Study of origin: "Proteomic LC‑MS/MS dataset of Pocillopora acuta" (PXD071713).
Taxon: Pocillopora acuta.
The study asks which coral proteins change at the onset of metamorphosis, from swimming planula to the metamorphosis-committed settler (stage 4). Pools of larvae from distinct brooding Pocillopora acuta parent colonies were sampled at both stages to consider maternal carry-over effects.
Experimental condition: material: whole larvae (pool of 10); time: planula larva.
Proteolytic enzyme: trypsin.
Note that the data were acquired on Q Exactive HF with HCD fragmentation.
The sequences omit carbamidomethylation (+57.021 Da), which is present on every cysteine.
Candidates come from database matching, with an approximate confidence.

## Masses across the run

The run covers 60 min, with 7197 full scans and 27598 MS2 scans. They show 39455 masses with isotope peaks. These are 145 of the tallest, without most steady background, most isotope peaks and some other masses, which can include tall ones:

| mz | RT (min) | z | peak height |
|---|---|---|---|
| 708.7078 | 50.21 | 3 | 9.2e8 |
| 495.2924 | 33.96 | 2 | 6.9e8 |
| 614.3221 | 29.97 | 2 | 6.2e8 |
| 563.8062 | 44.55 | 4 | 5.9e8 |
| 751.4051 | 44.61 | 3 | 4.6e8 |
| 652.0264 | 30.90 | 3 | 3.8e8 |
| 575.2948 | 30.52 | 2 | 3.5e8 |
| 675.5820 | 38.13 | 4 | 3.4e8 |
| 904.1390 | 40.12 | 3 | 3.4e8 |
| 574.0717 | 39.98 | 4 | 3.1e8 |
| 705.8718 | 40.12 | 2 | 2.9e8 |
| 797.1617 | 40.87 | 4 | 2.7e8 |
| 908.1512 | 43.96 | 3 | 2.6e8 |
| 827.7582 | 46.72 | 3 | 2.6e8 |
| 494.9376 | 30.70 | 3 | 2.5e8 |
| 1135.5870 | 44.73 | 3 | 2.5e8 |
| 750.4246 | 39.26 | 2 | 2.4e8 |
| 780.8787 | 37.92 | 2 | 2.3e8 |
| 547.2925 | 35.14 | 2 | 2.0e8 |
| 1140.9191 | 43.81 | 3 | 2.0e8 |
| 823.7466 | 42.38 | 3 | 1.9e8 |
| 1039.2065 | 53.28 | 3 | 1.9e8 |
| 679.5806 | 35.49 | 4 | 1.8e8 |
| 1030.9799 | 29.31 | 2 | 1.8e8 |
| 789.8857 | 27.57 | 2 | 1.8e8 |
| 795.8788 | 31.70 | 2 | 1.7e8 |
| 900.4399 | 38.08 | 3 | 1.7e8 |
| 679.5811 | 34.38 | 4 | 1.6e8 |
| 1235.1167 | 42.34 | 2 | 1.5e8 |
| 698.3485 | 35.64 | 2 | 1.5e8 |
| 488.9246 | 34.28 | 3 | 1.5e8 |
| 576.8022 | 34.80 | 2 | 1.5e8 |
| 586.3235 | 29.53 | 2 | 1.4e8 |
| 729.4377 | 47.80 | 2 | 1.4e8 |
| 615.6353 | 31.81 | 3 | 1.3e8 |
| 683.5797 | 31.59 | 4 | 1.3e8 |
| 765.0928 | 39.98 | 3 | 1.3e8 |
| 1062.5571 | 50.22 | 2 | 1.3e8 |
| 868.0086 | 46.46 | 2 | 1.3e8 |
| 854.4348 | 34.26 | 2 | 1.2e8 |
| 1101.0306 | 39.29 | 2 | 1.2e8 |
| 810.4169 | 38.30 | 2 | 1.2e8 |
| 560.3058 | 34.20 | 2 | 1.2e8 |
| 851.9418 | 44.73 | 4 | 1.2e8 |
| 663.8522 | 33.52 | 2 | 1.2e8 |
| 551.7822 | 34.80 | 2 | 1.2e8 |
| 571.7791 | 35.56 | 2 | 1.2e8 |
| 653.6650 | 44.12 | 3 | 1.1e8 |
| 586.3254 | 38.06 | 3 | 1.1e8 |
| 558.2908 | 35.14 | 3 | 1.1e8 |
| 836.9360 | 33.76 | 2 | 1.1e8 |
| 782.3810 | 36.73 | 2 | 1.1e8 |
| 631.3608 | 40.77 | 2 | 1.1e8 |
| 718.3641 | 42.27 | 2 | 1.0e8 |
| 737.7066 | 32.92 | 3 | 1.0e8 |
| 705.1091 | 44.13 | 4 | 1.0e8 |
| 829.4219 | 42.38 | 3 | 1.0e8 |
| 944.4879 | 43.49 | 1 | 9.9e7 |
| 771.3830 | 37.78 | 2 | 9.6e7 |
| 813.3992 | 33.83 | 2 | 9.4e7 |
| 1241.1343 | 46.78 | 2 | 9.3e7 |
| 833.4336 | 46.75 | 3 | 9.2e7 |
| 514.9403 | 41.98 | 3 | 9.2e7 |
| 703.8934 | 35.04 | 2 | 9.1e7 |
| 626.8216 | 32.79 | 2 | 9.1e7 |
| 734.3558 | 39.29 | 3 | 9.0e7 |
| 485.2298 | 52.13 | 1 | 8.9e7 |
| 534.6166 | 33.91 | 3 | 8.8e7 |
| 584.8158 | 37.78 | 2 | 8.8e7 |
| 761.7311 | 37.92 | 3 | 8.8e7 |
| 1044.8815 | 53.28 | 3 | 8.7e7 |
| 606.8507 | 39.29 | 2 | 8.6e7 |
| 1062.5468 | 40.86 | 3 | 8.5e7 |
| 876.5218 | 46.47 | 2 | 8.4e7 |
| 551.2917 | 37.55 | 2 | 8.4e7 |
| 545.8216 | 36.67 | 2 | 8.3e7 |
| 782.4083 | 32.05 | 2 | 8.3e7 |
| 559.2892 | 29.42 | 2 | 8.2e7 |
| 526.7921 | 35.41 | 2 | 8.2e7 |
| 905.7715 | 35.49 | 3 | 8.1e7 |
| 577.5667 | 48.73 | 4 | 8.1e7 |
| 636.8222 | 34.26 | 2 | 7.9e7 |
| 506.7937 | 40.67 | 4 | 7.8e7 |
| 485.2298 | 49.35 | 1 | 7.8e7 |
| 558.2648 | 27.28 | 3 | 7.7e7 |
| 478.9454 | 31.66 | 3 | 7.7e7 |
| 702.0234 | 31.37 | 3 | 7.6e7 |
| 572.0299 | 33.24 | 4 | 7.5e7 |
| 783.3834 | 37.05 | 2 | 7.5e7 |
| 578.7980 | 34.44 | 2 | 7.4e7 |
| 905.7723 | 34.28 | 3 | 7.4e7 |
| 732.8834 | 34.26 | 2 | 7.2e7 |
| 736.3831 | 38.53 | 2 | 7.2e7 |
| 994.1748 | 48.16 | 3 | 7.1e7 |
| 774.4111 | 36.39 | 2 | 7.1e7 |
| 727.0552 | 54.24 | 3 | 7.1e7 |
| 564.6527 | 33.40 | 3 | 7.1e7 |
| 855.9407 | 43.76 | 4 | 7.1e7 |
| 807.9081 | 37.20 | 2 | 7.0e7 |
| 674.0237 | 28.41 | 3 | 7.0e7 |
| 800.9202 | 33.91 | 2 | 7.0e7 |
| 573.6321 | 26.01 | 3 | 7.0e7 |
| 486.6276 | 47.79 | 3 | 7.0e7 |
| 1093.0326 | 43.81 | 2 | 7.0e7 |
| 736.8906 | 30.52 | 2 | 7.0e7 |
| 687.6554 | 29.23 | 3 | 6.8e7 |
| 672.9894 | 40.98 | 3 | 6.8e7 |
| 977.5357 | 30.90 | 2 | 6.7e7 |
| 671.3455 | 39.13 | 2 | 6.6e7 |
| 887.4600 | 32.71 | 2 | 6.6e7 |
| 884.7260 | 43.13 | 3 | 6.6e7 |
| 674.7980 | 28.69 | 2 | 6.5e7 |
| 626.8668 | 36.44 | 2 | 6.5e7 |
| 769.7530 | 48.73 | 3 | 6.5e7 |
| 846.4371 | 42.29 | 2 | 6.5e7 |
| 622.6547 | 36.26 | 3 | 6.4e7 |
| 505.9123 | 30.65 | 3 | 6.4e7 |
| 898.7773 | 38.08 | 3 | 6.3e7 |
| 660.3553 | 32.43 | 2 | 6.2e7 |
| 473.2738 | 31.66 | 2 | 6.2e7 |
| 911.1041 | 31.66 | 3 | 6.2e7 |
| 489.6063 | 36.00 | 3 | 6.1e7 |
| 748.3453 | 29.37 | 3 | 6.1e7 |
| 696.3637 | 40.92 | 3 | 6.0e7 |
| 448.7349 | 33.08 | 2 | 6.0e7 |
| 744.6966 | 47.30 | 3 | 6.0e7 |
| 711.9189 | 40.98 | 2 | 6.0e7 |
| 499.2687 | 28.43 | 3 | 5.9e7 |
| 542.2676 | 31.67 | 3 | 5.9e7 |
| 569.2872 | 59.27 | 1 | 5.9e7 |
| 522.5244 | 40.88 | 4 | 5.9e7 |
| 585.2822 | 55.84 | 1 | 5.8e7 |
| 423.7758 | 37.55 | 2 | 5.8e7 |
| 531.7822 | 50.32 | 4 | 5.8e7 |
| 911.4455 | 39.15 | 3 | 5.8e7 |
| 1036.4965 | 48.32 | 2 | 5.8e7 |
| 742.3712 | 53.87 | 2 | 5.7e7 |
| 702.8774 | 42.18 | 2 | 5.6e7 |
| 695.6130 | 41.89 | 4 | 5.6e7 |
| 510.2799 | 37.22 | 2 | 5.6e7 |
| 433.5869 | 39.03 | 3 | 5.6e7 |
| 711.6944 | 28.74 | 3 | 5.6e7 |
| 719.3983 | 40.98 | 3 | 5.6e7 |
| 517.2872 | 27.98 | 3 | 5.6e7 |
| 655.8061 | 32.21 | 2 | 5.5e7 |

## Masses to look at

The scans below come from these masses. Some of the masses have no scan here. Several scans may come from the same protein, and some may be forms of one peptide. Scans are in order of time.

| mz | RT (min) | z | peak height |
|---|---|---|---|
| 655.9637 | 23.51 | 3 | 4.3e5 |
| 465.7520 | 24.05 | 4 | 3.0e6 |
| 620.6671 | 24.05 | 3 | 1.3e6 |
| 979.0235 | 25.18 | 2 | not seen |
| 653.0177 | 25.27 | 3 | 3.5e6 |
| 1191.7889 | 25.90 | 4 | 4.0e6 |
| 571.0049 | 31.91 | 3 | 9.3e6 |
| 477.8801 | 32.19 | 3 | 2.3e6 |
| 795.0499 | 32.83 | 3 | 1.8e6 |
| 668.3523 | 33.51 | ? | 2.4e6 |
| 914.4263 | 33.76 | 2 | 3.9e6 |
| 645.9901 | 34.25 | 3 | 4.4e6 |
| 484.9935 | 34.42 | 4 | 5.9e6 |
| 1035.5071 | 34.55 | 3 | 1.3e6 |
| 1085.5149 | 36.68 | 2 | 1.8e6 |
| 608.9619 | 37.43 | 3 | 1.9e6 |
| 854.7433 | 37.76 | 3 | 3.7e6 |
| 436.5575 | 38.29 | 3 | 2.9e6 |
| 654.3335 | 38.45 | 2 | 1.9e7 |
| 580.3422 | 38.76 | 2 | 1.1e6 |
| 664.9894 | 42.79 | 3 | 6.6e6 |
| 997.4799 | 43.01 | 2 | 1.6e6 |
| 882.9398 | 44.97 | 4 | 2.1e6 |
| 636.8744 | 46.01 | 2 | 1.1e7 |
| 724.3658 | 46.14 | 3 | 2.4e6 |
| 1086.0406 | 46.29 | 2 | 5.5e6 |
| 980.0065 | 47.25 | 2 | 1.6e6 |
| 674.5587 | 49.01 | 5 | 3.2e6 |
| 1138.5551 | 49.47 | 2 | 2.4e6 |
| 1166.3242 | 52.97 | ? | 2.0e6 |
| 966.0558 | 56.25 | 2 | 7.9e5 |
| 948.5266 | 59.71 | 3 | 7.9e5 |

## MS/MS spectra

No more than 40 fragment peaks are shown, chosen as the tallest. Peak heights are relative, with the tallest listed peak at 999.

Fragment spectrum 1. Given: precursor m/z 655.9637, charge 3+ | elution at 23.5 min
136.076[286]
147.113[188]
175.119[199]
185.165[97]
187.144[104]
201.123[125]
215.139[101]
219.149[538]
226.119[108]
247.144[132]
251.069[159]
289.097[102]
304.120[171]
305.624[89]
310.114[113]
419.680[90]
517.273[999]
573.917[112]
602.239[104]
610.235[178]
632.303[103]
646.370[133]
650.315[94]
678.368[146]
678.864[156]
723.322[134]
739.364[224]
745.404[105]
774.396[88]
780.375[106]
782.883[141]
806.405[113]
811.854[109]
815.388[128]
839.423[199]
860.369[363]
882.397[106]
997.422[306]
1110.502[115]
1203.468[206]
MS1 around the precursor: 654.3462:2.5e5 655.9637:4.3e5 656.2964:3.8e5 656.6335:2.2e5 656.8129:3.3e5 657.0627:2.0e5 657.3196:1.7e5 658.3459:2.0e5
Ranked matches:
- FVPCTNHIDSYDPSTGR 0.99
Protein: Aldehyde dehydrogenase domain-containing protein (pdam_00023694, A0A3M6TQS8, Pocillopora damicornis)
Assigned peaks: y5 = 517.273, a2 = 219.149, y15^2+ = 860.369, y9 = 997.422, immonium Y = 136.076, y1 = 175.119, y13-NH3^2+ = 723.322, b2 = 247.144, y10 = 1110.502, y15^3+ = 573.917, y14^2+ = 811.854, y8 = 882.397, y6 = 632.303

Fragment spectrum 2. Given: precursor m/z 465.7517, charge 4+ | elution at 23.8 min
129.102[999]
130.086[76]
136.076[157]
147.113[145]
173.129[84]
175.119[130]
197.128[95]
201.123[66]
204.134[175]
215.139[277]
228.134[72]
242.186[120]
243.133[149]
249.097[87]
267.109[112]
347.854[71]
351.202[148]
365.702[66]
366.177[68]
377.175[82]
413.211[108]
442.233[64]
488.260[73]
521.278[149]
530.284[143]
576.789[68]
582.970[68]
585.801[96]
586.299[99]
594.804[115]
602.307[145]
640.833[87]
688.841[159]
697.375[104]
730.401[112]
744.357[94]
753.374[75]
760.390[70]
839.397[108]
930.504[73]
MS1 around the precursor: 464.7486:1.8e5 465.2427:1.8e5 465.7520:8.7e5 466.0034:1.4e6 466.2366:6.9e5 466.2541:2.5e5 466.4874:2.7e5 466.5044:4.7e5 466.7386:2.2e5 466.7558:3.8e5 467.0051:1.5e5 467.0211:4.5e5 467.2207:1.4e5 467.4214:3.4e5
Ranked matches:
- LKLESTEESLKNHFGK 0.99
Protein: RRM domain-containing protein (pdam_00019346, A0A3M6V0W7, Pocillopora damicornis)
Assigned peaks: y1-H2O = 129.102, LE-CO internal = 215.139, y2 = 204.134, y12^2+ = 688.841, LE internal = 243.133, y9-H2O^2+ = 521.278, y3 = 351.202, y5 = 602.307, y1 = 147.113, y9^2+ = 530.284, b2 = 242.186, y10^2+ = 594.804, y6 = 730.401, y10-NH3^2+ = 586.299, y10-H2O^2+ = 585.801, y13-H2O^2+ = 744.357, SL-CO internal = 173.129, y1-NH3 = 130.086, y13^2+ = 753.374, y4 = 488.260, y8 = 930.504, y15^3+ = 582.970, SL internal = 201.123, y6^2+ = 365.702

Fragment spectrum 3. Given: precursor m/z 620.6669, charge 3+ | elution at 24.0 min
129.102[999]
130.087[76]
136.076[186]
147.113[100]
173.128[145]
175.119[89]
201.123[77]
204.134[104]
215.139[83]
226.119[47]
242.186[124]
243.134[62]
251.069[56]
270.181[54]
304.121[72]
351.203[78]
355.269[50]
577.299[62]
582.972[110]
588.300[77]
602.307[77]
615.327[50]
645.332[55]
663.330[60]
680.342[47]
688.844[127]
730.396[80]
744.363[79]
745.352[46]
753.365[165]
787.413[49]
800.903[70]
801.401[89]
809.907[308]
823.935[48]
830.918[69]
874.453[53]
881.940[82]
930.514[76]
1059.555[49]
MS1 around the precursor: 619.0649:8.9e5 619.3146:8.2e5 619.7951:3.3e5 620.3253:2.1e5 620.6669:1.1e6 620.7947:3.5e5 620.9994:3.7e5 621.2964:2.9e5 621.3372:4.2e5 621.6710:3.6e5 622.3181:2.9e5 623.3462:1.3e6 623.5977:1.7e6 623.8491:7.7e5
Same neutral mass as scan 2, at another charge and at about the same time. Shared peaks include that scan's y2, y3, y5, y6, y8, y12^2+, y13^2+ and y15^3+.
Ranked matches:
- LKLESTEESLKNHFGK 0.99
Protein: RRM domain-containing protein (pdam_00019346, A0A3M6V0W7, Pocillopora damicornis)
Assigned peaks: y1-H2O = 129.102, y14^2+ = 809.907, y13^2+ = 753.365, SL-CO internal = 173.128, y12^2+ = 688.844, b2 = 242.186, y15^3+ = 582.972, y2 = 204.134, y1 = 147.113, y14-NH3^2+ = 801.401, LE-CO internal = 215.139, y6 = 730.396, y13-H2O^2+ = 744.363, y3 = 351.203, y5 = 602.307, SL internal = 201.123, y1-NH3 = 130.087, y8 = 930.514, y14-H2O^2+ = 800.903, LE internal = 243.134, y11^2+ = 645.332, b3 = 355.269, y9 = 1059.555

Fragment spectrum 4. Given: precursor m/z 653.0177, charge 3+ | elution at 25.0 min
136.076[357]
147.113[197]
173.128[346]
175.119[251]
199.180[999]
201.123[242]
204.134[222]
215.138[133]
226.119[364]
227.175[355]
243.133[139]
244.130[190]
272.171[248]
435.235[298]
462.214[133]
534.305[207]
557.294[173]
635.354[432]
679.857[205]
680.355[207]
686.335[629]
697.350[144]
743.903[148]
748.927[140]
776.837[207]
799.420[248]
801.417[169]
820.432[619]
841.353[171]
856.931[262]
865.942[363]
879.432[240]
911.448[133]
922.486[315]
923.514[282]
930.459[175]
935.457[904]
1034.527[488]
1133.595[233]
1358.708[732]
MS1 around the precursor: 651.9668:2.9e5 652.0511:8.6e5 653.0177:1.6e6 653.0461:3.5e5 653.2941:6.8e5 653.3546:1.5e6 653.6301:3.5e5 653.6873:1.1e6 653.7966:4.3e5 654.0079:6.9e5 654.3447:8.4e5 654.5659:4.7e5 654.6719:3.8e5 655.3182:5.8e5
Ranked matches:
- ILEDKPQVVDGQTVYPR 0.99
Protein: RRM domain-containing protein (pdam_00019346, A0A3M6V0W7, Pocillopora damicornis)
Assigned peaks: a2 = 199.180, y8 = 935.457, y12 = 1358.708, y7 = 820.432, y9 = 1034.527, y5 = 635.354, PQ internal = 226.119, y15^2+ = 865.942, immonium Y = 136.076, b2 = 227.175, TV-CO internal = 173.128, y16^2+ = 922.486, y3 = 435.235, b8 = 923.514, y15-H2O^2+ = 856.931, y1 = 175.119, y2 = 272.171, TV internal = 201.123, y10 = 1133.595, y4 = 534.305, y12^2+ isotope = 680.355, y12^2+ = 679.857, DK internal = 244.130, y14^2+ = 801.417, y13^2+ = 743.903, LE internal = 243.133, LE-CO internal = 215.138

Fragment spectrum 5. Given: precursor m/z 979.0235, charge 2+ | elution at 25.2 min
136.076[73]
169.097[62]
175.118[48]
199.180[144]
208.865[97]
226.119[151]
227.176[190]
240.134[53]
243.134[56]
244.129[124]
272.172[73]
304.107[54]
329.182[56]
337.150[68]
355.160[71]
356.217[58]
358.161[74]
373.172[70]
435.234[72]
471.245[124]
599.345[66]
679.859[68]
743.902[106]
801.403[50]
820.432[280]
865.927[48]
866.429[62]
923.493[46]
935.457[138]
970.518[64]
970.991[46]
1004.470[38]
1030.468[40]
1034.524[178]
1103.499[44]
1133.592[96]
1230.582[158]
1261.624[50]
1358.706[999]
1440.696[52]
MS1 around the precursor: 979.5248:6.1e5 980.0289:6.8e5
Same neutral mass as scan 4, at another charge and at about the same time. Recurring here: scan 4's y3, y7, y8, y9, y10, y12, y12^2+ and y13^2+.
Ranked matches:
- ILEDKPQVVDGQTVYPR 0.99
Protein: RRM domain-containing protein (pdam_00019346, A0A3M6V0W7, Pocillopora damicornis)
Assigned peaks: y12 = 1358.706, y7 = 820.432, b2 = 227.176, y9 = 1034.524, PQ internal = 226.119, a2 = 199.180, y8 = 935.457, b4 = 471.245, DK internal = 244.129, y13^2+ = 743.902, y10 = 1133.592, LED internal = 358.161, y2 = 272.172, immonium Y = 136.076, y3 = 435.234, EDK-H2O internal = 355.160, EDK internal = 373.172, y12^2+ = 679.859, b5 = 599.345, prec-NH3^2+ = 970.518, b3 = 356.217, QTV internal = 329.182, LE internal = 243.134, y1 = 175.118

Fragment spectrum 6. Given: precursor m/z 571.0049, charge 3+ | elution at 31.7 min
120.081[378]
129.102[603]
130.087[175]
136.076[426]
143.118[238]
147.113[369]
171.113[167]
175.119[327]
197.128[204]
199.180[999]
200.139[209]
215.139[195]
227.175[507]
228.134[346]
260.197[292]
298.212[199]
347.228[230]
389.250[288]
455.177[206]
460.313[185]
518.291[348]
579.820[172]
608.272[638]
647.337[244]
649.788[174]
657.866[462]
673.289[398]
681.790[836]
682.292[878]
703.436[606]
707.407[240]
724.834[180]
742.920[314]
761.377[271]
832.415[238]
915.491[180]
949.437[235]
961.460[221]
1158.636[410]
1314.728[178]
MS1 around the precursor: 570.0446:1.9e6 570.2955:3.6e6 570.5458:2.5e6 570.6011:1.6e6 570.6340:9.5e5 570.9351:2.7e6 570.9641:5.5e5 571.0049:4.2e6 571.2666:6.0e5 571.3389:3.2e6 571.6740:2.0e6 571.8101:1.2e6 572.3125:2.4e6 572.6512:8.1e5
Ranked matches: none found

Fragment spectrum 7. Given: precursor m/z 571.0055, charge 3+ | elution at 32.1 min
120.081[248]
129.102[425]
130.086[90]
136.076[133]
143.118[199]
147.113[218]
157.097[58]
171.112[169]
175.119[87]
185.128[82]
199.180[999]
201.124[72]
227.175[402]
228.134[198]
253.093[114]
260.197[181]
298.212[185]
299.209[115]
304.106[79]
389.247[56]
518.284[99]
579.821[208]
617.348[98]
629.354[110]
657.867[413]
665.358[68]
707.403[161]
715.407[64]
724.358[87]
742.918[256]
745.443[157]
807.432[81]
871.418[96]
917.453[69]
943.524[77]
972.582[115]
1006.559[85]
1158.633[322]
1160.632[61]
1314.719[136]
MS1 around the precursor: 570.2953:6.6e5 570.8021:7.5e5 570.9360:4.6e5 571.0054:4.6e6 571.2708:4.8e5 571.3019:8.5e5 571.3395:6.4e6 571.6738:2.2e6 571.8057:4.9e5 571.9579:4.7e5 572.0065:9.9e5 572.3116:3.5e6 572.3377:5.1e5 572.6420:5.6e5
Ranked matches: unassigned

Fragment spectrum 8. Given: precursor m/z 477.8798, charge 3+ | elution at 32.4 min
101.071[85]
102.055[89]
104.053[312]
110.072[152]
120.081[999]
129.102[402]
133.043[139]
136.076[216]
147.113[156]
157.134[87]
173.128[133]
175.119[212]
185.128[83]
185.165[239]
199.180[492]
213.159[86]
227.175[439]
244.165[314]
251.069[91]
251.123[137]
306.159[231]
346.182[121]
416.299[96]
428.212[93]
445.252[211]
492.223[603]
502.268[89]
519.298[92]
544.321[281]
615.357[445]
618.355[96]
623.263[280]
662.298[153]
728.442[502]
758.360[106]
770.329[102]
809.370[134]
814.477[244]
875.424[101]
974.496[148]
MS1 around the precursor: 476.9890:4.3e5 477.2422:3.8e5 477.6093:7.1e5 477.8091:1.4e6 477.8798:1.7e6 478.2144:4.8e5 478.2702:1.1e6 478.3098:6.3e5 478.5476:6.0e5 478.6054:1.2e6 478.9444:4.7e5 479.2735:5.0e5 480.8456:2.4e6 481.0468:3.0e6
Ranked matches:
- KMELCFMGEMR 0.99
Protein: Uncharacterized protein (pdam_00008881, A0A3M6TJW0, Pocillopora damicornis)
Assigned peaks: immonium F = 120.081, y4 = 492.223, immonium M = 104.053, y5 = 623.263, y2 = 306.159, y1 = 175.119, b5 = 662.298, immonium C(cam) = 133.043, b6 = 809.370, y6 = 770.329, immonium E = 102.055, b4 = 502.268

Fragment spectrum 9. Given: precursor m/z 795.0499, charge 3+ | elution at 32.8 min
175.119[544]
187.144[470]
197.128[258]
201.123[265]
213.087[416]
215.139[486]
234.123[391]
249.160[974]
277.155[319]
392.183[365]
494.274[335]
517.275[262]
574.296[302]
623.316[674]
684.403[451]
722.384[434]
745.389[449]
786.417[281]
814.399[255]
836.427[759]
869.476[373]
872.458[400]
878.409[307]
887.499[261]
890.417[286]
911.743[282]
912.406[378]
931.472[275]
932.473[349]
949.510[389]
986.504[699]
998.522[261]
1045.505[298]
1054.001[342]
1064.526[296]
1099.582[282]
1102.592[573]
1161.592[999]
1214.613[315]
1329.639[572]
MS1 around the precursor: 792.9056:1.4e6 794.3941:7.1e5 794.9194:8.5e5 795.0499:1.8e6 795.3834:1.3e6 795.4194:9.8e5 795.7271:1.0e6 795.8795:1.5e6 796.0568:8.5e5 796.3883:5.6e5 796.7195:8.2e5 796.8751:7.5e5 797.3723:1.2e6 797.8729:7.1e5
Ranked matches:
- YLDAASGKEGETPDINVEAFTR 0.90
Protein: CLIC N-terminal domain-containing protein (pdam_00020885, A0A3M6TNC3, Pocillopora damicornis)
Assigned peaks: y10 = 1161.592, a2 = 249.160, y7 = 836.427, y5 = 623.316, y1 = 175.119, y6 = 722.384, PD internal = 213.087, y8 = 949.510, b3 = 392.183, y20^2+ = 1054.001, y4 = 494.274, b2 = 277.155

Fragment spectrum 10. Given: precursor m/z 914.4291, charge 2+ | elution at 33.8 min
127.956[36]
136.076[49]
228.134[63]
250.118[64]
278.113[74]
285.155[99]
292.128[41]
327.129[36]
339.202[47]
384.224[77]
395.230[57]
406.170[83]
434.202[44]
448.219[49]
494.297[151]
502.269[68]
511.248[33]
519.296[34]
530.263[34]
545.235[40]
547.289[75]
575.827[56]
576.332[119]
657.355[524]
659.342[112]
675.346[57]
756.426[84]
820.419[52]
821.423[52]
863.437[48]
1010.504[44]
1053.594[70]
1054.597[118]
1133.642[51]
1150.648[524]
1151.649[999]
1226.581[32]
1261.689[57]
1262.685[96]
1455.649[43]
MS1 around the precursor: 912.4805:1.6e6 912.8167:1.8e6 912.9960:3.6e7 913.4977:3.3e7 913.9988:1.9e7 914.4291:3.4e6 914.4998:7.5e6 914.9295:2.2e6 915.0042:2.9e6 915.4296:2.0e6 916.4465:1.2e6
Ranked matches:
- ASTINDSEFGADVFAQR 0.90
Protein: CLIC N-terminal domain-containing protein (pdam_00020885, A0A3M6TNC3, Pocillopora damicornis)
Assigned peaks: y8 = 863.437, y9 = 1010.504, y13 = 1455.649, y11 = 1226.581

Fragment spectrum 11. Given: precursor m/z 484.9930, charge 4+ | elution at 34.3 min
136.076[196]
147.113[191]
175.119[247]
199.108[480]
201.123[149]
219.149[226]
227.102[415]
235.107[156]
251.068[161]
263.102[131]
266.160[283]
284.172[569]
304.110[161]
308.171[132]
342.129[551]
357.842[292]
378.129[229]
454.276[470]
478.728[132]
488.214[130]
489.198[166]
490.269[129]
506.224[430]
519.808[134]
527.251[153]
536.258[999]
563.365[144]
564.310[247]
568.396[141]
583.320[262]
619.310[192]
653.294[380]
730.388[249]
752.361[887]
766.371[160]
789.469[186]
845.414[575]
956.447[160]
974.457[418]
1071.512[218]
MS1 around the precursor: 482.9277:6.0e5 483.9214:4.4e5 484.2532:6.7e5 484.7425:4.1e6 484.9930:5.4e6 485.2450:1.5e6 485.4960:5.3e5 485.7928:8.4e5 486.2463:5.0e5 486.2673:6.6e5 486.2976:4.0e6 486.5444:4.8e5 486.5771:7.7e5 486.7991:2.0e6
Ranked matches:
- VFKDFDIPEDFEGIHK at M+1 0.99
Protein: CLIC N-terminal domain-containing protein (pdam_00020885, A0A3M6TNC3, Pocillopora damicornis)
Assigned peaks: y9^2+ = 536.258, b6 = 752.361, y7 = 845.414, y2 = 284.172, PED internal = 342.129, PE-CO internal = 199.108, y4 = 454.276, KDFD internal = 506.224, y8 = 974.457, PE internal = 227.102, y9^3+ = 357.842, y2-H2O = 266.160, y5 = 583.320, y6 = 730.388, DFD internal = 378.129, a2 = 219.149, y9 = 1071.512, y1 = 147.113, PEDF internal = 489.198, y8-H2O = 956.447, DF-CO internal = 235.107, y9-H2O^2+ = 527.251, GIH internal = 308.171, y8-H2O^2+ = 478.728, DF internal = 263.102, b4 = 490.269

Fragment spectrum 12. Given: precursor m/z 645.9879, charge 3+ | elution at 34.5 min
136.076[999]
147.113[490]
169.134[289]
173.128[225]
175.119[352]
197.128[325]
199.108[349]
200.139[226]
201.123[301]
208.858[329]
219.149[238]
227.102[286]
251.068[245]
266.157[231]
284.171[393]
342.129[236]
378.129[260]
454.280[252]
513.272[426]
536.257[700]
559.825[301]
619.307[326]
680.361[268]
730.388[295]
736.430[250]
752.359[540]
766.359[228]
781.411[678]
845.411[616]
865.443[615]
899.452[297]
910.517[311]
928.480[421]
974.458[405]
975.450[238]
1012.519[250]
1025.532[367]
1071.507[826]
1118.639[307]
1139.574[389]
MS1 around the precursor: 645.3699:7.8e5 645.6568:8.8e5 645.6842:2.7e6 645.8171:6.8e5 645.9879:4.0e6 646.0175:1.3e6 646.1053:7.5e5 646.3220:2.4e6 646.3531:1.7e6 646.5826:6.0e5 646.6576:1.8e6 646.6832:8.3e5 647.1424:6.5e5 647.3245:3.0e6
Ranked matches:
- VFKDFDIPEDFEGIHK 0.99
Protein: CLIC N-terminal domain-containing protein (pdam_00020885, A0A3M6TNC3, Pocillopora damicornis)
Assigned peaks: y9 = 1071.507, y9^2+ = 536.257, y7 = 845.411, b7 = 865.443, b6 = 752.359, y1 = 147.113, y8 = 974.458, y2 = 284.171, y6 = 730.388, DFD internal = 378.129, y4 = 454.280, a2 = 219.149, PED internal = 342.129

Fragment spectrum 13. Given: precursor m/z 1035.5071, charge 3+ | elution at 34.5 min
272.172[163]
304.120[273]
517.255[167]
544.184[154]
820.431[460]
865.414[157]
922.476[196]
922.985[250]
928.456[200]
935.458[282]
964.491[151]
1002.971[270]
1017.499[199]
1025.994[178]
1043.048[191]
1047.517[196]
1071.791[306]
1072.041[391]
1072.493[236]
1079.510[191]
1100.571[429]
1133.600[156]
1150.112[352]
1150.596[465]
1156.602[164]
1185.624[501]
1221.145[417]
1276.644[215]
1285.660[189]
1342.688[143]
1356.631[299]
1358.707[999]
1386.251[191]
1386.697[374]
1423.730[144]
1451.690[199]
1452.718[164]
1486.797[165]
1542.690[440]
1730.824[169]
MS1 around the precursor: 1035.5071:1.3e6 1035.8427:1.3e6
Compared with scan 5, the neutral mass is about 1147.47 Da heavier. Recurring here: that scan's y2, y7, y8, y10 and y12.
Ranked matches:
- VSM[Oxidation]SDQAAVDQILEDKPQVVDGQTVYPR 0.90
Protein: RRM domain-containing protein (pdam_00019346, A0A3M6V0W7, Pocillopora damicornis)
Assigned peaks: y12 = 1358.707, y21^2+ = 1185.624, y7 = 820.431, y19^2+ = 1100.571, y22^2+ = 1221.145, y20^2+ = 1150.112, b13-H2O = 1356.631, y8 = 935.458, y16^2+ isotope = 922.985, y23-NH3^2+ = 1276.644, y9-NH3 = 1017.499, y16^2+ = 922.476, y18^2+ = 1043.048, y13 = 1486.797, y2 = 272.172, b16-NH3^2+ = 865.414, y10 = 1133.600, y24^2+ = 1342.688

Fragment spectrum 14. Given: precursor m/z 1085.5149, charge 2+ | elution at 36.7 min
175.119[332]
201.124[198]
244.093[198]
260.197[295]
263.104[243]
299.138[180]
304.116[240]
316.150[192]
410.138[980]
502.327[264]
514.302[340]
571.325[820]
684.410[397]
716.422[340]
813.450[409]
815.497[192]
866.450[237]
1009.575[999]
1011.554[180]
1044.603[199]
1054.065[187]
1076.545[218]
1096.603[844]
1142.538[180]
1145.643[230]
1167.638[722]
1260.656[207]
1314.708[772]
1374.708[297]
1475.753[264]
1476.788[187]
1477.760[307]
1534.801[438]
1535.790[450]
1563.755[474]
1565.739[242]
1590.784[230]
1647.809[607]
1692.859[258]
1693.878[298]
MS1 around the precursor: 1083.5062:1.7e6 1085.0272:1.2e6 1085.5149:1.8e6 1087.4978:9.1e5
Ranked matches:
- FDM[Oxidation]IGDTNDTTQVDVLEIK 0.99
Protein: Uncharacterized protein (pdam_00008881, A0A3M6TJW0, Pocillopora damicornis)
Assigned peaks: b3 = 410.138, y15 = 1647.809, y6 = 716.422, y12 = 1374.708, y2 = 260.197, y4 = 502.327, y13 = 1475.753, b2 = 263.104, y14 = 1590.784, y10 = 1145.643, y11 = 1260.656, y9 = 1044.603, y7 = 815.497

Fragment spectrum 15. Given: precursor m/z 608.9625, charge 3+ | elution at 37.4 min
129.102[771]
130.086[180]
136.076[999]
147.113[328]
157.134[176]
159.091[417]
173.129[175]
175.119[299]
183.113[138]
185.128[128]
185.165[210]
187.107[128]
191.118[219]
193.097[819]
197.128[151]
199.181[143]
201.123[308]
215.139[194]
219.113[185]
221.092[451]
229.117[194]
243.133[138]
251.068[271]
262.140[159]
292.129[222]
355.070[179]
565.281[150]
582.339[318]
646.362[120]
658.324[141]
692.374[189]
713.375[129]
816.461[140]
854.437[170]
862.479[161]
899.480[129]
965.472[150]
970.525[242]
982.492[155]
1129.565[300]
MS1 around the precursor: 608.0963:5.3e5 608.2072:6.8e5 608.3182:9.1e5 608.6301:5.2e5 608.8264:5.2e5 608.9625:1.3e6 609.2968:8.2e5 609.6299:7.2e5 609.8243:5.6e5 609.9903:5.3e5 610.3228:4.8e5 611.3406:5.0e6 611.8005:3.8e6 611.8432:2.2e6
Ranked matches:
- GYAFAWFQNEHIVDK 0.99
Protein: RRM domain-containing protein (pdam_00019346, A0A3M6V0W7, Pocillopora damicornis)
Assigned peaks: immonium Y = 136.076, a2 = 193.097, y1-H2O = 129.102, b2 = 221.092, immonium W = 159.091, y1 = 147.113, y9 = 1129.565, b3 = 292.129, AF-CO internal = 191.118, AF internal = 219.113, y1-NH3 = 130.086, y7 = 854.437, y2 = 262.140, y8 = 982.492, y8-NH3 = 965.472, y9^2+ = 565.281, y10^2+ = 658.324

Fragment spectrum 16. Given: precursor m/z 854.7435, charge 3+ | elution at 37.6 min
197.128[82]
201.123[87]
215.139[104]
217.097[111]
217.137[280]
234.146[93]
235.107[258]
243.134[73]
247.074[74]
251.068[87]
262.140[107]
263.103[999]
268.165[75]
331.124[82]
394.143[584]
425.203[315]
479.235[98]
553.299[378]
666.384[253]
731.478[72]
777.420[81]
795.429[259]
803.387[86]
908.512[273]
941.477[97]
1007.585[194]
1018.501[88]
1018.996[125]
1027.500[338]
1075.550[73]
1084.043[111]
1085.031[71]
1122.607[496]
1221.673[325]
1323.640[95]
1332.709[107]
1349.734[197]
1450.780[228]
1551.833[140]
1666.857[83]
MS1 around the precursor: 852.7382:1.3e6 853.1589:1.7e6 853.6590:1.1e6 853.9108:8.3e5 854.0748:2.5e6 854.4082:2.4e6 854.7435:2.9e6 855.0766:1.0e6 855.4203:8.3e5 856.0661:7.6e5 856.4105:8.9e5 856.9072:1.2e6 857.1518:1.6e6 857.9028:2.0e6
Ranked matches:
- FDMIGDTNDTTQVDVLEIKYDK at M+2 0.99
Protein: Uncharacterized protein (pdam_00008881, A0A3M6TJW0, Pocillopora damicornis)
Assigned peaks: b2 = 263.103, b3 = 394.143, y9 = 1122.607, y4 = 553.299, y18^2+ = 1027.500, y10 = 1221.673, y3 = 425.203, y7 = 908.512, y6 = 795.429, a2 = 235.107, y5 = 666.384, y12 = 1450.780, y11 = 1349.734, y8 = 1007.585, y13 = 1551.833, y18-NH3^2+ = 1018.996, y19^2+ = 1084.043, y11-NH3 = 1332.709, y2 = 262.140, LE-CO internal = 215.139, y16^2+ = 941.477, y18-H2O^2+ = 1018.501, y14 = 1666.857, DTN internal = 331.124, y6-H2O = 777.420, DM internal = 247.074, LE internal = 243.134

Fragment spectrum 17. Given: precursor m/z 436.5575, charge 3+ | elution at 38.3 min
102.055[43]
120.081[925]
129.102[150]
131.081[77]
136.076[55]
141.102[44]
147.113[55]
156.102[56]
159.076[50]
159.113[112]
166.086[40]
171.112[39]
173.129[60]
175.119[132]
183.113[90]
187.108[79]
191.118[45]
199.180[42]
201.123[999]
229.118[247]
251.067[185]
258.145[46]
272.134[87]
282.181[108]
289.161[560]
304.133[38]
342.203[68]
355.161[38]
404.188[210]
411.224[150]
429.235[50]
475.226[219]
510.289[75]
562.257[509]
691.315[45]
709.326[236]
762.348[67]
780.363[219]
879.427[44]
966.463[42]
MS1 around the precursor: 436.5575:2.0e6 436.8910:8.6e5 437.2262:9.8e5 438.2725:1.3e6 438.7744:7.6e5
Ranked matches:
- DILSVAFSADNR 0.99
Protein: Small ribosomal subunit protein RACK1 (pdam_00018642, A0A3M6UDV1, Pocillopora damicornis)
Assigned peaks: a2 = 201.123, immonium F = 120.081, y2 = 289.161, y5 = 562.257, b2 = 229.118, y6 = 709.326, y7 = 780.363, y4 = 475.226, y3 = 404.188, b4-H2O = 411.224, y1 = 175.119, SV-CO internal = 159.113, y2-NH3 = 272.134, SV internal = 187.108, SA-CO internal = 131.081, b5-H2O = 510.289, b3 = 342.203, y7-H2O = 762.348, b4 = 429.235, SA internal = 159.076, SVA internal = 258.145, y6-H2O = 691.315, y8 = 879.427, y9 = 966.463, VA internal = 171.112

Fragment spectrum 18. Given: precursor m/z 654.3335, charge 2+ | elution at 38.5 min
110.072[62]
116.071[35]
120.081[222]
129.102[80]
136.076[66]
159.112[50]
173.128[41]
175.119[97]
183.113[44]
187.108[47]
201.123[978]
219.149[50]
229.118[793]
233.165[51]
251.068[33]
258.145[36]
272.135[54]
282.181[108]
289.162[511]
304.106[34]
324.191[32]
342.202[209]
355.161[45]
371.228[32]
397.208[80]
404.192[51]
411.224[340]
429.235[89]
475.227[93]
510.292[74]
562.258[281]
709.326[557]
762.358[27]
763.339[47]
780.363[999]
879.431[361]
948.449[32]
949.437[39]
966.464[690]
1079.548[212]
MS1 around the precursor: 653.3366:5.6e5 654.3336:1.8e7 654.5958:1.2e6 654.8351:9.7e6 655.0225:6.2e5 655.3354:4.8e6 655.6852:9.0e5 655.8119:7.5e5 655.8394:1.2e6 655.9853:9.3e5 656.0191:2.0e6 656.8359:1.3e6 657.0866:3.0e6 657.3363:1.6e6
Same neutral mass as scan 17, at another charge and at about the same time. Recurring here: that scan's y2, y3, y4, y5, y6, y7, y8 and y9.
Ranked matches:
- DILSVAFSADNR 0.99
Protein: Small ribosomal subunit protein RACK1 (pdam_00018642, A0A3M6UDV1, Pocillopora damicornis)
Assigned peaks: y7 = 780.363, a2 = 201.123, b2 = 229.118, y9 = 966.464, y6 = 709.326, y2 = 289.162, y8 = 879.431, b4-H2O = 411.224, y5 = 562.258, immonium F = 120.081, y10 = 1079.548, b3 = 342.202, y1 = 175.119, y4 = 475.227, b4 = 429.235, b5-H2O = 510.292, y2-NH3 = 272.135, y3 = 404.192, SV-CO internal = 159.112, y7-NH3 = 763.339, SV internal = 187.108, y9-NH3 = 949.437, SVA internal = 258.145, y9-H2O = 948.449, LSVA internal = 371.228, b3-H2O = 324.191, y7-H2O = 762.358

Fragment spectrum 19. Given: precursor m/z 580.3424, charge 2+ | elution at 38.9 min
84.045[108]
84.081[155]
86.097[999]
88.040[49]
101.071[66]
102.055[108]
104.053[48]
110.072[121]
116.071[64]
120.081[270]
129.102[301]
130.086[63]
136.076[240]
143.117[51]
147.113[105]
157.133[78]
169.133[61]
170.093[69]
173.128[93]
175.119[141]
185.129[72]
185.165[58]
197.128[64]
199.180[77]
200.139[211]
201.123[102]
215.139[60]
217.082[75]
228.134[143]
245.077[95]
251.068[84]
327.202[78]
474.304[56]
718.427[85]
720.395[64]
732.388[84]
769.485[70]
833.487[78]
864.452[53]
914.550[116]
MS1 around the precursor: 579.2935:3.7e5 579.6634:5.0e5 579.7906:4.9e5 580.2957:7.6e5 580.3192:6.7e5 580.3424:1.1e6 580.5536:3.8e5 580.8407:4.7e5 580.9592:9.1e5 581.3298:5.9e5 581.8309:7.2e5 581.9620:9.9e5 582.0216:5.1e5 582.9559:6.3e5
Ranked matches:
- NLVILLEM[Oxidation]AK 0.90
Protein: Uncharacterized protein (PMEA_00028198, A0AAU9XQE8, Pocillopora meandrina)
Assigned peaks: immonium L/I = 86.097, y1-H2O = 129.102, a2 = 200.139, immonium K-NH3 = 84.081, b2 = 228.134, immonium E-H2O = 84.045, immonium E = 102.055, y1 = 147.113, y2-NH3 = 201.123, b3 = 327.202, y7 = 833.487, y7-CH4SO = 769.485, y6 = 720.395, y1-NH3 = 130.086, immonium M = 104.053

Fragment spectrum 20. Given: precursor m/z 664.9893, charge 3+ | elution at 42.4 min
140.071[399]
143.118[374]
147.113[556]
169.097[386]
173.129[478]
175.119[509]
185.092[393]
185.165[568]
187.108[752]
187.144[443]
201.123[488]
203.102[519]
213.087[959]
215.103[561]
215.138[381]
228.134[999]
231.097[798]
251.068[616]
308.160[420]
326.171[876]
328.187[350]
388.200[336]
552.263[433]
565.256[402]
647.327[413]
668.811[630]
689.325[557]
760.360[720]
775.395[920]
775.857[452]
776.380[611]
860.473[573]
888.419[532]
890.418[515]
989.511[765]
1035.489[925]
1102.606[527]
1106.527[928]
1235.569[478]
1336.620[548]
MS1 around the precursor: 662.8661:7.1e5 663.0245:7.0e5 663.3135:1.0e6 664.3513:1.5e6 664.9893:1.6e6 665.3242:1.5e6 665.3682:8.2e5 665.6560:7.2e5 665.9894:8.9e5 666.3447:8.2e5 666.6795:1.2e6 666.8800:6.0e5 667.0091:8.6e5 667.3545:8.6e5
Ranked matches:
- ETLVDVTEAFQAHFEEK 0.99
Protein: Uncharacterized protein (pdam_00008881, A0A3M6TJW0, Pocillopora damicornis)
Assigned peaks: b2-H2O = 213.087, y9 = 1106.527, y8 = 1035.489, b3-H2O = 326.171, b2 = 231.097, VD-CO internal = 187.108, y6 = 760.360, y11^2+ = 668.811, VD internal = 215.103, y5 = 689.325, y1 = 147.113, y11 = 1336.620, y7 = 888.419, y3^2+ = 203.102, VT internal = 201.123, VT-CO internal = 173.129, y10 = 1235.569, y13^2+ = 775.857, TL-CO internal = 187.144, y4 = 552.263, TL internal = 215.138, LVD internal = 328.187

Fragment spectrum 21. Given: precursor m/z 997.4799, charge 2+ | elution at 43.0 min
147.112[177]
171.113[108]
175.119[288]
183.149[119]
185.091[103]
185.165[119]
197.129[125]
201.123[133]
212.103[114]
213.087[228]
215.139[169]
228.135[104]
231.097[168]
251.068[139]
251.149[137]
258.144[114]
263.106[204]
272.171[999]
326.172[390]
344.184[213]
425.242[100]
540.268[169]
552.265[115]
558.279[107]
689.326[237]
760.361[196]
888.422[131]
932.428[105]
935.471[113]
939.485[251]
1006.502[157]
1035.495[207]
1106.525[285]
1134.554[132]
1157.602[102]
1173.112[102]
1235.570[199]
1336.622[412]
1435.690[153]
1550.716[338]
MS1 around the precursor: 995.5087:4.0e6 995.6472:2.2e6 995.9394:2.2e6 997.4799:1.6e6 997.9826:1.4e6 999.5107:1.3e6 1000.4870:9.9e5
Ranked matches:
- ETLVDVTEAFQAHFEEK at M+1 0.99
Protein: Uncharacterized protein (pdam_00008881, A0A3M6TJW0, Pocillopora damicornis)
Assigned peaks: y11 = 1336.622, b3-H2O = 326.172, y13 = 1550.716, y9 = 1106.525, y5 = 689.326, b2-H2O = 213.087, b3 = 344.184, y8 = 1035.495, y10 = 1235.570, y6 = 760.361, y1 = 147.112, TL internal = 215.139, b5-H2O = 540.268, b2 = 231.097, y12 = 1435.690, VT internal = 201.123, y7 = 888.422, TL-H2O internal = 197.129, y4 = 552.265, y2-H2O = 258.144, b5 = 558.279, b4-H2O = 425.242

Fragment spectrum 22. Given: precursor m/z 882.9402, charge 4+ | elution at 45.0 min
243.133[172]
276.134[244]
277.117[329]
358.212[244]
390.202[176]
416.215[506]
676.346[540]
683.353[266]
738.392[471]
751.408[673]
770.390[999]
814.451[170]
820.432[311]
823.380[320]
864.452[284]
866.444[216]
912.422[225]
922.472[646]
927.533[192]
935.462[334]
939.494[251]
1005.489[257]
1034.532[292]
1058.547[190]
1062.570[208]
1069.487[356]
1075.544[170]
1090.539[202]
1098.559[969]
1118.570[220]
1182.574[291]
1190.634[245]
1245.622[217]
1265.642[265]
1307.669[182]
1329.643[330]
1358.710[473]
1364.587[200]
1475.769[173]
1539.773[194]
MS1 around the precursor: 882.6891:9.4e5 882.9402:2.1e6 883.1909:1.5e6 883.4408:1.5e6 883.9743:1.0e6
Ranked matches:
- GFAFVSM[Oxidation]SDQAAVDQILEDKPQVVDGQTVYPR at M+2 0.60
Protein: RRM domain-containing protein (pdam_00019346, A0A3M6V0W7, Pocillopora damicornis), if the peptide is right
Assigned peaks: y16^2+ = 922.472, y12 = 1358.710, y8 = 935.462, y7 = 820.432, y9 = 1034.532, b3 = 276.134

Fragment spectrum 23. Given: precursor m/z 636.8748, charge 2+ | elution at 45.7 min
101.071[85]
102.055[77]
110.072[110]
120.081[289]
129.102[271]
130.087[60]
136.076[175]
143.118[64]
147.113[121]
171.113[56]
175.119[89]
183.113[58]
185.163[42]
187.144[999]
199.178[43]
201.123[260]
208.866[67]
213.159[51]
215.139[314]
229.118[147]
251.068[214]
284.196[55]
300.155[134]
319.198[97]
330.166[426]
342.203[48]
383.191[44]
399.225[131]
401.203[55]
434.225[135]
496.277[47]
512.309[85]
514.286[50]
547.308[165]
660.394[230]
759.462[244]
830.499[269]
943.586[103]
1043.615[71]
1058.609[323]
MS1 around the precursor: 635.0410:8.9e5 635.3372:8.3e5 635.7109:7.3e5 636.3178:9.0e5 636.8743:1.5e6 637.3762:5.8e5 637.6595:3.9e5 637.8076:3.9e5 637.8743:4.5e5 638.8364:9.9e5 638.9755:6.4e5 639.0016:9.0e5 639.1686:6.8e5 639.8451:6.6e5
Ranked matches:
- TLDLAVILDATK 0.99
Protein: VWFA domain-containing protein (pdam_00018725, A0A3M6UQ56, Pocillopora damicornis)
Assigned peaks: a2 = 187.144, b3 = 330.166, y10 = 1058.609, b2 = 215.139, y1-H2O = 129.102, y8 = 830.499, LD-CO internal = 201.123, y7 = 759.462, y6 = 660.394, y5 = 547.308, LD internal = 229.118, y4 = 434.225, DLA internal = 300.155, DLAV internal = 399.225, y1 = 147.113, y9 = 943.586, y3 = 319.198, AV-CO internal = 143.118, y1-NH3 = 130.087, AV internal = 171.113, LDAT internal = 401.203, LAV internal = 284.196, VI internal = 213.159, b5 = 514.286, LDL internal = 342.203, b5-H2O = 496.277

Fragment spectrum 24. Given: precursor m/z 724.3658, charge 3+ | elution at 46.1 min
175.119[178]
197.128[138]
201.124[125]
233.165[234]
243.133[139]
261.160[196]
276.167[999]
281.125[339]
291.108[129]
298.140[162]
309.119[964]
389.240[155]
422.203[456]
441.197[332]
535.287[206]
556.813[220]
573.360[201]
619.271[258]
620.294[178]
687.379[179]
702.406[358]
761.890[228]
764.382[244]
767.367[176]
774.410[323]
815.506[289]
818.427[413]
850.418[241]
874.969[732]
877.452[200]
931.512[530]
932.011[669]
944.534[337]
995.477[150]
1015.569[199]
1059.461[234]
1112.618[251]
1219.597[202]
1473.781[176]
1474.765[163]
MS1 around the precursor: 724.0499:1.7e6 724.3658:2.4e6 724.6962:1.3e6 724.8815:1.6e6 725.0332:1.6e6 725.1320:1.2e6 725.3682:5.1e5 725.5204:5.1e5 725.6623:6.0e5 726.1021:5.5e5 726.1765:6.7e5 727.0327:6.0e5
Ranked matches:
- LFENDPVEDPAEIEALIEK 0.90
Protein: CLIC N-terminal domain-containing protein (pdam_00020885, A0A3M6TNC3, Pocillopora damicornis)
Assigned peaks: y6 = 702.406, y8 = 944.534, DPVE internal = 441.197, b5 = 619.271, y10 = 1112.618, b9 = 1059.461, a2 = 233.165, y10^2+ = 556.813, y5 = 573.360, y9 = 1015.569, b2 = 261.160, PAE internal = 298.140, y3 = 389.240

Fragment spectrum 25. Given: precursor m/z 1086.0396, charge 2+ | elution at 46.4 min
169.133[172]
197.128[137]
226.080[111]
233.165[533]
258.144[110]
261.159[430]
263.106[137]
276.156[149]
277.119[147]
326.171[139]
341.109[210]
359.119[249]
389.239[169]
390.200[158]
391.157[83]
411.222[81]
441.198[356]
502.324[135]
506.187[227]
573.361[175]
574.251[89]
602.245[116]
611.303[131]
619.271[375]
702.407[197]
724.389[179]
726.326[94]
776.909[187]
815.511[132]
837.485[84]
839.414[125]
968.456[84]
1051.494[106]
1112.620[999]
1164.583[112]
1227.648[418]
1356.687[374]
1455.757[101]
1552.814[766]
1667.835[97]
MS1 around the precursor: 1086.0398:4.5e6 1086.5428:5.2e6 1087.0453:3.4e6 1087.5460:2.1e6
The same neutral mass as scan 24, at another charge and at about the same time. Shared peaks include scan 24's b2, b5, y3, y5, y6 and y10.
Ranked matches:
- LFENDPVEDPAEIEALIEK 0.99
Protein: CLIC N-terminal domain-containing protein (pdam_00020885, A0A3M6TNC3, Pocillopora damicornis)
Assigned peaks: y10 = 1112.620, y14 = 1552.814, a2 = 233.165, b2 = 261.159, y11 = 1227.648, b5 = 619.271, y12 = 1356.687, DPVE internal = 441.198, END internal = 359.119, FEND internal = 506.187, END-H2O internal = 341.109, y6 = 702.407, y14^2+ = 776.909, y5 = 573.361, PV-CO internal = 169.133, y3 = 389.239, b3 = 390.200, y2 = 276.156, FE internal = 277.119, PVE internal = 326.171, PV internal = 197.128, y4 = 502.324, PAEIEA internal = 611.303, b5-NH3 = 602.245, y2-H2O = 258.144, y13 = 1455.757, y15 = 1667.835, PAEI internal = 411.222

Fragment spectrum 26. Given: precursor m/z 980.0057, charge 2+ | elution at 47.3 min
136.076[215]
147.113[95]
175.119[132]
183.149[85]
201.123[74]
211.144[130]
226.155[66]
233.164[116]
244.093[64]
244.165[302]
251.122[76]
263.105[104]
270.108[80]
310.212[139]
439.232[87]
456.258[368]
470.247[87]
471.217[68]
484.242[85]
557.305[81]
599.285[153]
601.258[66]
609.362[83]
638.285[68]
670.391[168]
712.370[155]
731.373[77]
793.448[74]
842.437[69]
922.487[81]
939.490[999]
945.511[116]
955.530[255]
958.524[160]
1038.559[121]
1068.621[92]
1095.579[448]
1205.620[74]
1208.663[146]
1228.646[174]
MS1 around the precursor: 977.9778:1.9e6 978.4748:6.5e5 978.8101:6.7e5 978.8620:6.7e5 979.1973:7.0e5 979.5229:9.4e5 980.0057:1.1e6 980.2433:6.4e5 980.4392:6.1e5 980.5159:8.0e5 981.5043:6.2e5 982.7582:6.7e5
Ranked matches:
- FLGGENLCLPDCILLPK 0.90
Protein: CLIC N-terminal domain-containing protein (pdam_00020885, A0A3M6TNC3, Pocillopora damicornis)
Assigned peaks: y2 = 244.165, y8 = 955.530, y10 = 1228.646, a2 = 233.164, y1 = 147.113, y9 = 1068.621, b7 = 731.373, b6-NH3 = 601.258, y2-H2O = 226.155

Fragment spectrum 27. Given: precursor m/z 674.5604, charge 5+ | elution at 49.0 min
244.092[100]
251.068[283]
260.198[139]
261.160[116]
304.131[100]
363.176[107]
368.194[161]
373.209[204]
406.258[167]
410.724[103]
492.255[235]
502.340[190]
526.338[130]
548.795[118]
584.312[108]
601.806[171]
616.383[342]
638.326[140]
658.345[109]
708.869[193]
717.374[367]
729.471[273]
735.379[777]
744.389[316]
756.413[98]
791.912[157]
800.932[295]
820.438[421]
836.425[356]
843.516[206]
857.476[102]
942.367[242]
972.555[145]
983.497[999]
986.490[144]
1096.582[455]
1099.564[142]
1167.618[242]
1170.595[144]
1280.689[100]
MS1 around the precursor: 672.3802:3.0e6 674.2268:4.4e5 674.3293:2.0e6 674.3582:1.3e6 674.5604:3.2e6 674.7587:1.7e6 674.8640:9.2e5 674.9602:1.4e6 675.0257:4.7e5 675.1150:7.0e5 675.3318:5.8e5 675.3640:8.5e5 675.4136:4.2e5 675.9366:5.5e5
Ranked matches:
- KLFIGGLNEEASEEDIKNVLAIFTPHQPEK at M+2 0.85
Protein: RRM domain-containing protein (pdam_00019346, A0A3M6V0W7, Pocillopora damicornis)
Assigned peaks: y8 = 983.497, y6 = 735.379, y9 = 1096.582, y6-H2O = 717.374, y7 = 836.425, b6 = 616.383, b7 = 729.471, y10 = 1167.618, y8^2+ = 492.255, b8 = 843.516, y3 = 373.209, b4 = 502.340, y6^2+ = 368.194, b9 = 972.555, y5 = 638.326, y9^2+ = 548.795, LF internal = 261.160, y10^2+ = 584.312, PHQ internal = 363.176, NE internal = 244.092

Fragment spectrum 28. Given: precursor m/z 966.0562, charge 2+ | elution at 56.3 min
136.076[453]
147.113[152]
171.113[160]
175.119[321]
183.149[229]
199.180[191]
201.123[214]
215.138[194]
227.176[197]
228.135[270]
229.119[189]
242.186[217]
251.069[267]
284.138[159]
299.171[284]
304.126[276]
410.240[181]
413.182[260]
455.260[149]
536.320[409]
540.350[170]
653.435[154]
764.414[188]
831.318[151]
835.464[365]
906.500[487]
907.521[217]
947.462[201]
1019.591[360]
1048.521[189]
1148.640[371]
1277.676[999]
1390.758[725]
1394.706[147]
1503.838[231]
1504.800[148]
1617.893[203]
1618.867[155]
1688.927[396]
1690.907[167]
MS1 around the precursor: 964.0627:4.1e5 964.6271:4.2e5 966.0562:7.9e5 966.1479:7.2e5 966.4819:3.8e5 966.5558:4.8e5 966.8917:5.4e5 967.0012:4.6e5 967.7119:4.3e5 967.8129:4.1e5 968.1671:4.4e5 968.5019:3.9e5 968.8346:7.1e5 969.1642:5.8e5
Ranked matches:
- LKANLIEELAALDTFLR at M+1 0.99
Protein: CLIC N-terminal domain-containing protein (pdam_00020885, A0A3M6TNC3, Pocillopora damicornis)
Assigned peaks: y11 = 1277.676, y12 = 1390.758, y8 = 906.500, y4 = 536.320, y15 = 1688.927, y10 = 1148.640, y7 = 835.464, y9 = 1019.591, y1 = 175.119, ANL internal = 299.171, NL internal = 228.135, y13 = 1503.838, b2 = 242.186, LD-CO internal = 201.123, y14 = 1617.893, LI internal = 227.176, LI-CO internal = 199.180, LD internal = 229.119, b4-NH3 = 410.240, b5 = 540.350, b6 = 653.435

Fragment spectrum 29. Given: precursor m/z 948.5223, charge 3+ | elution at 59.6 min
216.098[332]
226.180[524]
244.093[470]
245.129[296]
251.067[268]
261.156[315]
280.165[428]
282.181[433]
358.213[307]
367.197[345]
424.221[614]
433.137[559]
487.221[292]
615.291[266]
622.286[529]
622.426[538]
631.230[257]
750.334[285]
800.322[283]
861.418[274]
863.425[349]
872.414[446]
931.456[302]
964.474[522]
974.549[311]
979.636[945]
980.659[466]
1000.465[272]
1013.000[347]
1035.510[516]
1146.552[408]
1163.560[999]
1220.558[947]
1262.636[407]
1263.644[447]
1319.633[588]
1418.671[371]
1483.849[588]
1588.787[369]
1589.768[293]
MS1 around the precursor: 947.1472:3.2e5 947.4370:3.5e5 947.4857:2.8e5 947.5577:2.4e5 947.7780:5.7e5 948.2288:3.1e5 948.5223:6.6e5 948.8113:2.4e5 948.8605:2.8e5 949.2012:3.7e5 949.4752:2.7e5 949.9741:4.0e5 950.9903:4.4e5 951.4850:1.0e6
Ranked matches:
- KPAVLIPFLPLSFVVGYQADYVYGGK at M+2 0.90
Protein: Plasminogen receptor (KT) (pdam_00012267, A0A3M6TJI2, Pocillopora damicornis)
Assigned peaks: y11 = 1220.558, b9 = 979.636, y4 = 424.221, y12 = 1319.633, b6 = 622.426, y8 = 872.414, b3-NH3 = 280.165, y13 = 1418.671, y3 = 261.156, IPF internal = 358.213, y9 = 1000.465

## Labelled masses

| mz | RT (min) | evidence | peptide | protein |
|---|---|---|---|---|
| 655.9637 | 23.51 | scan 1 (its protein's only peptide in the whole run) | FVPCTNHIDSYDPSTGR | Aldehyde dehydrogenase domain-containing protein (A0A3M6TQS8) (rests on one peptide) |
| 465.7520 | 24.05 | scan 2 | LKLESTEESLKNHFGK | RRM domain-containing protein (A0A3M6V0W7) |
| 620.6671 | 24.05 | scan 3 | LKLESTEESLKNHFGK | RRM domain-containing protein (A0A3M6V0W7) |
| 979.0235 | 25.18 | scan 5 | ILEDKPQVVDGQTVYPR | RRM domain-containing protein (A0A3M6V0W7) |
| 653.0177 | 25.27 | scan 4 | ILEDKPQVVDGQTVYPR | RRM domain-containing protein (A0A3M6V0W7) |
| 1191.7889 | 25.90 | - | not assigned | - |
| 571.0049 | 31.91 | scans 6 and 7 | not assigned | - |
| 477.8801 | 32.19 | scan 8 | KMELCFMGEMR | Uncharacterized protein (A0A3M6TJW0) |
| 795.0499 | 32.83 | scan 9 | YLDAASGKEGETPDINVEAFTR | CLIC N-terminal domain-containing protein (A0A3M6TNC3) |
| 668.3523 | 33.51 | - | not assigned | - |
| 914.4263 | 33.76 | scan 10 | ASTINDSEFGADVFAQR | CLIC N-terminal domain-containing protein (A0A3M6TNC3) |
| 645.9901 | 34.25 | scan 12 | VFKDFDIPEDFEGIHK | CLIC N-terminal domain-containing protein (A0A3M6TNC3) |
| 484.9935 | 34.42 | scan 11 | VFKDFDIPEDFEGIHK at M+1 | CLIC N-terminal domain-containing protein (A0A3M6TNC3) |
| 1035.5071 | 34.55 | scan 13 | VSM[Oxidation]SDQAAVDQILEDKPQVVDGQTVYPR | RRM domain-containing protein (A0A3M6V0W7) |
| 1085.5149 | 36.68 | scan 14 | FDM[Oxidation]IGDTNDTTQVDVLEIK | Uncharacterized protein (A0A3M6TJW0) |
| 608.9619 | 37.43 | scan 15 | GYAFAWFQNEHIVDK | RRM domain-containing protein (A0A3M6V0W7) |
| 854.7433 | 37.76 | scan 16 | FDMIGDTNDTTQVDVLEIKYDK at M+2 | Uncharacterized protein (A0A3M6TJW0) |
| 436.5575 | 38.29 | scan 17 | DILSVAFSADNR | Small ribosomal subunit protein RACK1 (A0A3M6UDV1) |
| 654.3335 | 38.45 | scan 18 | DILSVAFSADNR | Small ribosomal subunit protein RACK1 (A0A3M6UDV1) |
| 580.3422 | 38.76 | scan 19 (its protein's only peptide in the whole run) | NLVILLEM[Oxidation]AK | Uncharacterized protein (A0AAU9XQE8) (rests on one peptide) |
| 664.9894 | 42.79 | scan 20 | ETLVDVTEAFQAHFEEK | Uncharacterized protein (A0A3M6TJW0) |
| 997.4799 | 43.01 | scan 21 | ETLVDVTEAFQAHFEEK at M+1 | Uncharacterized protein (A0A3M6TJW0) |
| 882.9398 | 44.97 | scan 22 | GFAFVSM[Oxidation]SDQAAVDQILEDKPQVVDGQTVYPR at M+2 (uncertain) | RRM domain-containing protein (A0A3M6V0W7), if the peptide is right |
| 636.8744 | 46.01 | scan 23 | TLDLAVILDATK | VWFA domain-containing protein (A0A3M6UQ56) |
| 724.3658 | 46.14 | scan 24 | LFENDPVEDPAEIEALIEK | CLIC N-terminal domain-containing protein (A0A3M6TNC3) |
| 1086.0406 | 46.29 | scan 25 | LFENDPVEDPAEIEALIEK | CLIC N-terminal domain-containing protein (A0A3M6TNC3) |
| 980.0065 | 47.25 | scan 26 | FLGGENLCLPDCILLPK | CLIC N-terminal domain-containing protein (A0A3M6TNC3) |
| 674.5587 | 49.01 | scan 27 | KLFIGGLNEEASEEDIKNVLAIFTPHQPEK at M+2 | RRM domain-containing protein (A0A3M6V0W7) |
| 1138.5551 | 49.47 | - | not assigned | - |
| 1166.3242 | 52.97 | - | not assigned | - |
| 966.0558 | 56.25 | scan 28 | LKANLIEELAALDTFLR at M+1 | CLIC N-terminal domain-containing protein (A0A3M6TNC3) |
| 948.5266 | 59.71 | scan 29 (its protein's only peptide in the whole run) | KPAVLIPFLPLSFVVGYQADYVYGGK at M+2 | Plasminogen receptor (KT) (A0A3M6TJI2) (rests on one peptide) |

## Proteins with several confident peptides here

- Scans 2, 3, 4, 5, 13, 15 and 27: 5 peptides of RRM domain-containing protein (pdam_00019346, A0A3M6V0W7, Pocillopora damicornis). These scans cover residues 20-35, 58-85, 103-132 and 146-160 of its 317 residues. Scan 22 may belong here too.
- Scans 8, 14, 16, 20 and 21: 4 peptides of Uncharacterized protein (pdam_00008881, A0A3M6TJW0, Pocillopora damicornis). These scans cover residues 144-171 and 181-202 of its 245 residues.
- Scans 9, 10, 11, 12, 24, 25, 26 and 28: 6 peptides of CLIC N-terminal domain-containing protein (pdam_00020885, A0A3M6TNC3, Pocillopora damicornis). These scans cover residues 13-29, 62-80, 125-141, 148-164 and 174-211 of its 239 residues.